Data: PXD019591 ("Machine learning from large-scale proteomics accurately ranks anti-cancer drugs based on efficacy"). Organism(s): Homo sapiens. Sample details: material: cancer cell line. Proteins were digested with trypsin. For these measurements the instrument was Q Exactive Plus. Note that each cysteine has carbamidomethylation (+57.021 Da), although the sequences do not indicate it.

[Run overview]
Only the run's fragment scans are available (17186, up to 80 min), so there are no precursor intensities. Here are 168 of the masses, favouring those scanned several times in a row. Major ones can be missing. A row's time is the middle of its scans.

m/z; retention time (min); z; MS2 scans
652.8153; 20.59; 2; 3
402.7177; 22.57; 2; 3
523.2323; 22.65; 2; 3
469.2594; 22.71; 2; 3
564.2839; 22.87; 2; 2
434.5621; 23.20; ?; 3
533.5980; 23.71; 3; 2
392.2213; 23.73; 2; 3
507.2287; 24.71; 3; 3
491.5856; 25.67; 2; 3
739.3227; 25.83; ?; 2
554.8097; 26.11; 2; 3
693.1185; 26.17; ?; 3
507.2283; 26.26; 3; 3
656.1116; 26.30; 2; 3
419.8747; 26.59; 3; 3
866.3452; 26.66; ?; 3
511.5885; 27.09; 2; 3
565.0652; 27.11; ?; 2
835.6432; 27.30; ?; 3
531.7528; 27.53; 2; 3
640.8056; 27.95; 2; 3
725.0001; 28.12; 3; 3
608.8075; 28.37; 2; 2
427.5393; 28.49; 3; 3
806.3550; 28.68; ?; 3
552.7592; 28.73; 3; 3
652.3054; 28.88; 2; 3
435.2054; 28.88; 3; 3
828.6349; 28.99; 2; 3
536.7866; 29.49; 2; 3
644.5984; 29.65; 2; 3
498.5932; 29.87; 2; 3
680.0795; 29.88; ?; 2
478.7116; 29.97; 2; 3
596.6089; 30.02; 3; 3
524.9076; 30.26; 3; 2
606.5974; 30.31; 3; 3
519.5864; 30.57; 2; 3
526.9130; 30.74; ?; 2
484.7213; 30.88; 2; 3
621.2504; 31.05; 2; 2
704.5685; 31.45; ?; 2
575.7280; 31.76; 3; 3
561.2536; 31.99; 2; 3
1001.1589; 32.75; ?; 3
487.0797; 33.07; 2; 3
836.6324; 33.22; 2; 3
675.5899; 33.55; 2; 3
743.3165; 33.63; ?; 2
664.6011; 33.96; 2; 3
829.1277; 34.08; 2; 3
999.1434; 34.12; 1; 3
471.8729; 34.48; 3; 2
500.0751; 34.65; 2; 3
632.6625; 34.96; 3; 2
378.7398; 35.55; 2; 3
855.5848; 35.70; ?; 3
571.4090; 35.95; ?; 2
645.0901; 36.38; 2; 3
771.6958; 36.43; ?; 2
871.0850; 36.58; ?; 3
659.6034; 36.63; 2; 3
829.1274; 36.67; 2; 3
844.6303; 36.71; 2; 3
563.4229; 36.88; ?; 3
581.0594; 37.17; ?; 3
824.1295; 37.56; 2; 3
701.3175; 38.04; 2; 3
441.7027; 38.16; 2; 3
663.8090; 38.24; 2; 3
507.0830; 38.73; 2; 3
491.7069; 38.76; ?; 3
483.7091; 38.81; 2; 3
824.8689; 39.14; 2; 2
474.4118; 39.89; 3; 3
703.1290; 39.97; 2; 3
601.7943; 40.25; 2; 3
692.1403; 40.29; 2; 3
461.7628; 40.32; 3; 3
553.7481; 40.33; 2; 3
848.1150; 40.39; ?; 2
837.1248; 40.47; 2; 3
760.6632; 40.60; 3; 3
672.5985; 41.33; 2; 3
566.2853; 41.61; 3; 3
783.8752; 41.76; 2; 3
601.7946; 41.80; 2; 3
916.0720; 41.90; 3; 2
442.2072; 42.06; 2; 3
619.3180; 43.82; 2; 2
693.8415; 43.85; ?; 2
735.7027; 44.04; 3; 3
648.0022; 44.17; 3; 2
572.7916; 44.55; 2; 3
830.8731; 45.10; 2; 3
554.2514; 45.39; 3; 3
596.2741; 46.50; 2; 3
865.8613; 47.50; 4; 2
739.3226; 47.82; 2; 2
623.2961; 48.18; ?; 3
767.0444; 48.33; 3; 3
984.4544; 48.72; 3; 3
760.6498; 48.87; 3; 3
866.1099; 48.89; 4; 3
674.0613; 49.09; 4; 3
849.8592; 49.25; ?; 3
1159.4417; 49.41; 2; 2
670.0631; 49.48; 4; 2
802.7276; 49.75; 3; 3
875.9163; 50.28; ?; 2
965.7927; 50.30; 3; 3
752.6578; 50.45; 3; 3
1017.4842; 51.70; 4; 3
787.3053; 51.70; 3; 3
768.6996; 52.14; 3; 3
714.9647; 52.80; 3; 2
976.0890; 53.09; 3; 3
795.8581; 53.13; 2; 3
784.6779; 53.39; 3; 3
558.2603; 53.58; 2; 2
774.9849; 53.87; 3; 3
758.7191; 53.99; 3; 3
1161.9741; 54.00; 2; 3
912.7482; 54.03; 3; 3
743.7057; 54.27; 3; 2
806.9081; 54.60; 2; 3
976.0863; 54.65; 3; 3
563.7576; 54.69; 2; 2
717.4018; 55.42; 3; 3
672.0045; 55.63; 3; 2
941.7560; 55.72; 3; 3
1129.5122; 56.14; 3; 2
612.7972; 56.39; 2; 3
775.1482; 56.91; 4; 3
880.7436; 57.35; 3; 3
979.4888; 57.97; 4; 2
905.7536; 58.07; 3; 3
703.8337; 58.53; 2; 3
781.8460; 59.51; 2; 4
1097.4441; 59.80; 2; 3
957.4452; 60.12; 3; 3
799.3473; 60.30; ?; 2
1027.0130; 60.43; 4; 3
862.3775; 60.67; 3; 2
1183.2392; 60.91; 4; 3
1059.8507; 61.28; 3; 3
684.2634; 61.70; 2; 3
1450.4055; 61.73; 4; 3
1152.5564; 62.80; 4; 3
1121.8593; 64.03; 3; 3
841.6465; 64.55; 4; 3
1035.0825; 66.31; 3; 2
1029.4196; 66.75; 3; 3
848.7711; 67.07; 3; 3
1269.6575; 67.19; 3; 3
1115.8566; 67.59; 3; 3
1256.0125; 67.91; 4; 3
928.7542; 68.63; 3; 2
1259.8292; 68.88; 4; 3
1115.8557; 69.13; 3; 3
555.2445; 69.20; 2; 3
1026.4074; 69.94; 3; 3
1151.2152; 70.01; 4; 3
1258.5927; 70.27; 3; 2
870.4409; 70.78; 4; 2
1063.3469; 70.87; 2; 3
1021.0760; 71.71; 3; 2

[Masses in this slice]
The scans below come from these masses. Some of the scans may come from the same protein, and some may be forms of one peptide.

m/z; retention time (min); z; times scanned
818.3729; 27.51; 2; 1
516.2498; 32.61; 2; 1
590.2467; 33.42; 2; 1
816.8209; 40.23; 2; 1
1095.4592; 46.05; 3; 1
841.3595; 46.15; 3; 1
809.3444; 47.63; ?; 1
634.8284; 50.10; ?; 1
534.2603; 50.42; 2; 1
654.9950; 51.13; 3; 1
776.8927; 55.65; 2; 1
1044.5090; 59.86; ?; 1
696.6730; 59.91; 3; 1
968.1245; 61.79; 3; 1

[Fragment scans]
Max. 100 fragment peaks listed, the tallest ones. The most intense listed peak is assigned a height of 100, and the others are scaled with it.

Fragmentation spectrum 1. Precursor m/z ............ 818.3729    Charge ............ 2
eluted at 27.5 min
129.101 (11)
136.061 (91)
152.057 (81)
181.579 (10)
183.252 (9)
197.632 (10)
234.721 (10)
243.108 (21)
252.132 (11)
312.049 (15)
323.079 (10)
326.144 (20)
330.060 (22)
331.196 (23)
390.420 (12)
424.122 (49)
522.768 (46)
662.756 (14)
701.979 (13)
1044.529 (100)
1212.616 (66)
Top hit: NQT[+79.9663]PAPSAAQTSAPSK
Estimated confidence: probable, 90%
Ions assigned: 331.196 is y(3) | 1044.529 is y(11) | 522.768 is y(11)(2+) | 1212.616 is y(13) | 243.108 is b(2) | 424.122 is b(3) | 129.101 is y(1)-H2O | 326.144 is b(3)-H3PO4

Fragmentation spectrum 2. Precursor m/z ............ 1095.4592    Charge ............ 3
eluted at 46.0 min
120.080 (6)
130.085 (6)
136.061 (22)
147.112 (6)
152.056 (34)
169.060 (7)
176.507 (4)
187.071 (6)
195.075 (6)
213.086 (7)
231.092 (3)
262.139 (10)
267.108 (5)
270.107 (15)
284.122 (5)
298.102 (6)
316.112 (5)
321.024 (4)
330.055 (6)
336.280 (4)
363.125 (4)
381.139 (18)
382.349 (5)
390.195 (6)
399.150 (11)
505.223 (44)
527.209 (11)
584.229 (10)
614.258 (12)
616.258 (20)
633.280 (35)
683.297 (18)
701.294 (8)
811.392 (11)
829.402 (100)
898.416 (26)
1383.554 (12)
Top hit: EGETQGVAFEHESPADFQNSQS[+79.9663]PVQDQDK
Estimated confidence: probable, 85%
Ions assigned: 147.112 is y(1) | 262.139 is y(2) | 390.195 is y(3) | 505.223 is y(4) | 633.280 is y(5) | 829.402 is y(7) | 187.071 is b(2) | 316.112 is b(3) | 701.294 is b(13)(2+) | 130.085 is y(1)-NH3 | 616.258 is y(5)-NH3 | 811.392 is y(7)-H2O | 898.416 is y(8)-H3PO4 | 169.060 is b(2)-H2O | 298.102 is b(3)-H2O | 399.150 is b(4)-H2O | 527.209 is b(5)-H2O | 584.229 is b(6)-H2O | 683.297 is b(7)-H2O | 267.108 is EH internal | 284.122 is PAD internal | 120.080 is immonium F

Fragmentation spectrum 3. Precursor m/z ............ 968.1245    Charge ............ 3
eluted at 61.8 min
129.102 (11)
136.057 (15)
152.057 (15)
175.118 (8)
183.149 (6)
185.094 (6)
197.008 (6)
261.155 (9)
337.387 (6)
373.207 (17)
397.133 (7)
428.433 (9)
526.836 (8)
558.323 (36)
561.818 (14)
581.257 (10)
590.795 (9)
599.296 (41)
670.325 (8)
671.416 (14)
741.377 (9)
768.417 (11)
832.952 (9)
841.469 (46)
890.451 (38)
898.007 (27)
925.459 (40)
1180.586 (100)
Top hit: EDS[+79.9663]TLALAVGSESPLATPASPSAAPEPEK
Estimated confidence: outside chance, 25%
Other possibilities: EDST[+79.9663]LALAVGSESPLATPASPSAAPEPEK (outside chance, 20%); EDSTLALAVGSES[+79.9663]PLATPASPSAAPEPEK (outside chance, 5%)
Positional isomers that this scan does not fully resolve.
Ions assigned (top candidate): 373.207 is y(3) | 599.296 is y(5) | 741.377 is y(7) | 925.459 is y(9) | 1180.586 is y(12) | 590.795 is y(12)(2+) | 129.102 is y(1)-H2O

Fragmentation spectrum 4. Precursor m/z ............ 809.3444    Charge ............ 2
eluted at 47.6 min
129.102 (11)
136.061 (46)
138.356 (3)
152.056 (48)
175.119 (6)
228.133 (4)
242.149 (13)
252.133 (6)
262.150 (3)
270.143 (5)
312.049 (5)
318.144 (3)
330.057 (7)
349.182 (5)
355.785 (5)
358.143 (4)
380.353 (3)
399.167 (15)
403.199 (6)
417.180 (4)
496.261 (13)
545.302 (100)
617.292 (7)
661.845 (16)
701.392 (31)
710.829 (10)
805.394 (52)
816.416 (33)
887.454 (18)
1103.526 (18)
Top hit: S[+79.9663]SLM[+15.9949]DTADGVPVSSR
Estimated confidence: uncertain, 50%
Other possibilities: SS[+79.9663]LM[+15.9949]DTADGVPVSSR (uncertain, 50%)
Positional isomers that this scan does not fully resolve.
Ions assigned (top candidate): 175.119 is y(1) | 262.150 is y(2) | 349.182 is y(3) | 545.302 is y(5) | 701.392 is y(7) | 816.416 is y(8) | 887.454 is y(9) | 1103.526 is y(11) | 270.143 is b(3)-H3PO4 | 417.180 is b(4)-H3PO4

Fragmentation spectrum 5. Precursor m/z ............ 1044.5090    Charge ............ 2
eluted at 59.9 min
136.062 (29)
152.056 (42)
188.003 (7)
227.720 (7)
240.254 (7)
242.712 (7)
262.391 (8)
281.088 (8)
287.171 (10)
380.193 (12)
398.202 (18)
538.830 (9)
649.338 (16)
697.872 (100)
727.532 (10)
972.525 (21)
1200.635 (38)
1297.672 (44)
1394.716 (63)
Top hit: S[+79.9663]LSQPTPPPMPILSQSEAK
Estimated confidence: favoured, 70%
Other possibilities: SLS[+79.9663]QPTPPPMPILSQSEAK (outside chance, 20%)
Positional isomers that this scan does not fully resolve.
Ions assigned (top candidate): 972.525 is y(9) | 1200.635 is y(11) | 1297.672 is y(12) | 649.338 is y(12)(2+) | 1394.716 is y(13) | 697.872 is y(13)(2+) | 281.088 is b(2) | 398.202 is b(4)-H3PO4

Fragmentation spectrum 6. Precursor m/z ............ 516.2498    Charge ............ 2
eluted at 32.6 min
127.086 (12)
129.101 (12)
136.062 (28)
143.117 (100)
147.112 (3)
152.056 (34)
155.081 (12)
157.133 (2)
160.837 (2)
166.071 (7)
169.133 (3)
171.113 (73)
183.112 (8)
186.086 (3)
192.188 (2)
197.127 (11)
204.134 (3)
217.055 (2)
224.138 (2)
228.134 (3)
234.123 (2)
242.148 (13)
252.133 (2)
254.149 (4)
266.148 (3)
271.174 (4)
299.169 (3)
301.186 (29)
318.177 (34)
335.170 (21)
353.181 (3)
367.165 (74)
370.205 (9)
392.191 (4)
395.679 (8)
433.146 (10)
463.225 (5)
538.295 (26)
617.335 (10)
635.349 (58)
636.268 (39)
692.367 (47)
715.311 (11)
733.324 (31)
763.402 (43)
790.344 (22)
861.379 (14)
Top hit: GLAGPPAS[+79.9663]PGK
Estimated confidence: secure, 99%
Ions assigned: 147.112 is y(1) | 204.134 is y(2) | 301.186 is y(3) | 636.268 is y(6) | 733.324 is y(7) | 367.165 is y(7)(2+) | 790.344 is y(8) | 395.679 is y(8)(2+) | 861.379 is y(9) | 171.113 is b(2) | 242.148 is b(3) | 299.169 is b(4) | 129.101 is y(1)-H2O | 370.205 is y(4)-H3PO4 | 538.295 is y(6)-H3PO4 | 635.349 is y(7)-H3PO4 | 715.311 is y(7)-H2O | 318.177 is y(7)-H3PO4(2+) | 692.367 is y(8)-H3PO4 | 763.402 is y(9)-H3PO4 | 224.138 is b(3)-H2O | 143.117 is a(2) | 271.174 is a(4) | 127.086 is GP-CO internal | 155.081 is GP internal | 252.133 is GPP internal | 266.148 is PPA internal | 433.146 is PPAS[+79.9663] internal

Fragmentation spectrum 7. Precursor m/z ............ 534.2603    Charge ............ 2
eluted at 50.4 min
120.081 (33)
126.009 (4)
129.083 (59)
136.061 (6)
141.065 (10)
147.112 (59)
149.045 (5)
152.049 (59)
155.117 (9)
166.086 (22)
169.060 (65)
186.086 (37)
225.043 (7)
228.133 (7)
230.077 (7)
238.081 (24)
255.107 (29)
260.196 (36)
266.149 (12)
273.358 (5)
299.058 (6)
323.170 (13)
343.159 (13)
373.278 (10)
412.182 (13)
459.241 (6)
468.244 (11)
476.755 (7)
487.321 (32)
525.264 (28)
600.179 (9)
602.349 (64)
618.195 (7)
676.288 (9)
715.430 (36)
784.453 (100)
Top hit: GQS[+79.9663]LDNLIK
Estimated confidence: secure, 99%
Ions assigned: 147.112 is y(1) | 260.196 is y(2) | 373.278 is y(3) | 487.321 is y(4) | 602.349 is y(5) | 715.430 is y(6) | 186.086 is b(2) | 784.453 is y(7)-H3PO4 | 169.060 is b(2)-NH3 | 255.107 is b(3)-H3PO4 | 228.133 is NL internal | 230.077 is DN internal | 343.159 is LDN internal

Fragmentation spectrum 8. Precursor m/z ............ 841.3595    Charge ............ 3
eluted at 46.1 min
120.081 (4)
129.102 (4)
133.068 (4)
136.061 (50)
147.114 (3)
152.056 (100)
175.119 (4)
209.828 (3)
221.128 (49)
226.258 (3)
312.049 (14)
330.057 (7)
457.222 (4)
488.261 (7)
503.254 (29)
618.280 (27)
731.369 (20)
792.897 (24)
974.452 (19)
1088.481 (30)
Top hit: TFPLAHS[+79.9663]PQAECEDQLDAQER
Estimated confidence: probable, 85%
Ions assigned: 175.119 is y(1) | 503.254 is y(4) | 618.280 is y(5) | 731.369 is y(6) | 974.452 is y(8) | 1088.481 is y(19)-H3PO4(2+) | 221.128 is a(2) | 120.081 is immonium F

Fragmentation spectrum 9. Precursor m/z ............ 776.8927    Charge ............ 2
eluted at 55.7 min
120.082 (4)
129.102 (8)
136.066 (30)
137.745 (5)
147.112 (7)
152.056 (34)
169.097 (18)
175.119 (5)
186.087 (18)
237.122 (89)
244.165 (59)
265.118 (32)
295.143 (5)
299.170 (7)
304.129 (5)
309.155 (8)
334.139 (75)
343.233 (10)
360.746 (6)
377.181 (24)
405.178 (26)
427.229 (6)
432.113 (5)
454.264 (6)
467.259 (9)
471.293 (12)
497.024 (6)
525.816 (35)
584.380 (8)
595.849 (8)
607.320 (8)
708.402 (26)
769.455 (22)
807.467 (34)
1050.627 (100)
Top hit: TYS[+79.9663]APAINAIQVPK
Estimated confidence: secure, 99%
Ions assigned: 147.112 is y(1) | 244.165 is y(2) | 343.233 is y(3) | 471.293 is y(4) | 584.380 is y(5) | 769.455 is y(7) | 1050.627 is y(10) | 525.816 is y(10)(2+) | 265.118 is b(2) | 432.113 is b(3) | 129.102 is y(1)-H2O | 454.264 is y(4)-NH3 | 595.849 is y(12)-H3PO4(2+) | 334.139 is b(3)-H3PO4 | 405.178 is b(4)-H3PO4 | 237.122 is a(2) | 169.097 is AP internal | 186.087 is NA internal | 299.170 is AIN internal | 427.229 is NAIQ internal | 467.259 is PAINA internal

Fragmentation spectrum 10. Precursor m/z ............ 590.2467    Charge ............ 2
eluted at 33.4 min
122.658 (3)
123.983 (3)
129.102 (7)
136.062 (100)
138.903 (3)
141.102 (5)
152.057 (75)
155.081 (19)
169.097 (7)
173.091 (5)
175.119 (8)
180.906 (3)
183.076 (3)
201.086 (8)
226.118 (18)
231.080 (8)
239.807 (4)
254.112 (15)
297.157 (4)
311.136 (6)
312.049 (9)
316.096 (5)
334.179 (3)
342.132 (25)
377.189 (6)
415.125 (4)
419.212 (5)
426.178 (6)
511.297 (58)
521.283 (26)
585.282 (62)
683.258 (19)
Top hit: EAAGPAPS[+79.9663]PM[+15.9949]R
Estimated confidence: secure, 99%
Ions assigned: 175.119 is y(1) | 683.258 is y(5) | 342.132 is y(5)(2+) | 426.178 is y(7)(2+) | 201.086 is b(2) | 585.282 is y(5)-H3PO4 | 377.189 is y(7)-H3PO4(2+) | 183.076 is b(2)-H2O | 254.112 is b(3)-H2O | 311.136 is b(4)-H2O | 173.091 is a(2) | 226.118 is AGP internal | 297.157 is AAGP internal

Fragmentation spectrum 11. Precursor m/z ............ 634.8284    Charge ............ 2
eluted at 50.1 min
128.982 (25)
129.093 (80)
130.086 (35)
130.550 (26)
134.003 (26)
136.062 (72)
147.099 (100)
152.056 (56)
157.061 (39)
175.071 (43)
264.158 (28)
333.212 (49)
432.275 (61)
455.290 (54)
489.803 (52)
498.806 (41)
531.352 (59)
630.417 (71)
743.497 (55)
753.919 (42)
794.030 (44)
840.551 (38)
Top hit: SSSS[+79.9663]PLVVVSVK
Estimated confidence: probable, 95%
Ions assigned: 333.212 is y(3) | 432.275 is y(4) | 531.352 is y(5) | 630.417 is y(6) | 743.497 is y(7) | 840.551 is y(8) | 175.071 is b(2) | 130.086 is y(1)-NH3 | 455.290 is y(9)-H3PO4(2+) | 498.806 is y(10)-H3PO4(2+) | 157.061 is b(2)-H2O

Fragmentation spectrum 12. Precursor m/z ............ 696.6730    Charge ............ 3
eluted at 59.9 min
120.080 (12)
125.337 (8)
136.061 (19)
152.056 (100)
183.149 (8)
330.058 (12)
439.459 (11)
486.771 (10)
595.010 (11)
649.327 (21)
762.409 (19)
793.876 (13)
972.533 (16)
Top hit: SLSQPT[+79.9663]PPPMPILSQSEAK
Estimated confidence: outside chance, 35%
Other possibilities: S[+79.9663]LSQPTPPPMPILSQSEAK (outside chance, 15%); SLS[+79.9663]QPTPPPMPILSQSEAK (outside chance, 10%)
Positional isomers that this scan does not fully resolve.
Ions assigned (top candidate): 649.327 is y(6) | 762.409 is y(7) | 972.533 is y(9) | 486.771 is y(9)(2+)

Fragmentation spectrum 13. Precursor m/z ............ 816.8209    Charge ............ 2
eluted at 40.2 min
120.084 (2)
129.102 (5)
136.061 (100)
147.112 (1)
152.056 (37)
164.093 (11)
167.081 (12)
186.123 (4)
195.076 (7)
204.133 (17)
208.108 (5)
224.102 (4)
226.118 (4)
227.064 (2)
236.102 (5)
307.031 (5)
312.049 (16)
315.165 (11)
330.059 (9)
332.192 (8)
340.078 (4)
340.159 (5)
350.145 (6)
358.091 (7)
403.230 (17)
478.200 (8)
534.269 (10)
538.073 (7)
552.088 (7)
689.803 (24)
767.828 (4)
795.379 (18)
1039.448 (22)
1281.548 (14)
Top hit: SS[+79.9663]PGGQDEGGFMAQGK
Estimated confidence: probable, 85%
Other possibilities: S[+79.9663]SPGGQDEGGFMAQGK (outside chance, 15%)
Positional isomers that this scan does not fully resolve.
Ions assigned (top candidate): 147.112 is y(1) | 204.133 is y(2) | 332.192 is y(3) | 403.230 is y(4) | 534.269 is y(5) | 795.379 is y(8) | 1039.448 is y(10) | 1281.548 is y(13) | 689.803 is y(14)(2+) | 129.102 is y(1)-H2O | 186.123 is y(2)-H2O | 315.165 is y(3)-NH3 | 767.828 is prec-H3PO4(2+) | 340.159 is PGGQ internal

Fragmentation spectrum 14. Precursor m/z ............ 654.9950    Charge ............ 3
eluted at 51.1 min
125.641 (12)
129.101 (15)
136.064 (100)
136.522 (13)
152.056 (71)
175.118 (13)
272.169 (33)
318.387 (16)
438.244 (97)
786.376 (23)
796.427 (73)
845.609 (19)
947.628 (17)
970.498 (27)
Top hit: KGEMPVSGLAVGSTLPS[+79.9663]PR
Estimated confidence: probable, 90%
Ions assigned: 175.118 is y(1) | 272.169 is y(2) | 786.376 is b(8) | 970.498 is b(10) | 438.244 is y(4)-H3PO4 | 796.427 is y(8)-H3PO4

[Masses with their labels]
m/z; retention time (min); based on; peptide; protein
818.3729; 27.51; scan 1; NQT[+79.9663]PAPSAAQTSAPSK; DIP2B
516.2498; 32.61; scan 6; GLAGPPAS[+79.9663]PGK; NHSL3
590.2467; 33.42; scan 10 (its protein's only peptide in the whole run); EAAGPAPS[+79.9663]PM[+15.9949]R; CDC20 (rests on one peptide)
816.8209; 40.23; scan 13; SS[+79.9663]PGGQDEGGFMAQGK (site uncertain); PXN
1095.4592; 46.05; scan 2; EGETQGVAFEHESPADFQNSQS[+79.9663]PVQDQDK; RBM6
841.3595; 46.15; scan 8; TFPLAHS[+79.9663]PQAECEDQLDAQER; KANSL1
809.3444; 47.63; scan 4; S[+79.9663]SLM[+15.9949]DTADGVPVSSR (site uncertain); DIP2B
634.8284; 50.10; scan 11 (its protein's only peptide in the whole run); SSSS[+79.9663]PLVVVSVK; RAD51AP1 (rests on one peptide)
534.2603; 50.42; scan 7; GQS[+79.9663]LDNLIK; SCEL
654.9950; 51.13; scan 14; KGEMPVSGLAVGSTLPS[+79.9663]PR; GON4L
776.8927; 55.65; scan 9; TYS[+79.9663]APAINAIQVPK; a variant or close relative of OSBPL3
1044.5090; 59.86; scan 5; S[+79.9663]LSQPTPPPMPILSQSEAK (site uncertain); MACF1
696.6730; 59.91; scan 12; SLSQPT[+79.9663]PPPMPILSQSEAK (only a guess); MACF1, if the peptide is right
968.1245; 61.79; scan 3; EDS[+79.9663]TLALAVGSESPLATPASPSAAPEPEK (only a guess); KIAA1671, if the peptide is right

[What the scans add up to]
- Scans 1 and 4: 2 peptides of Disco-interacting protein 2 homolog B (DIP2B, Q9P265). These scans cover residues 69-84 and 258-272 of its 1576 residues.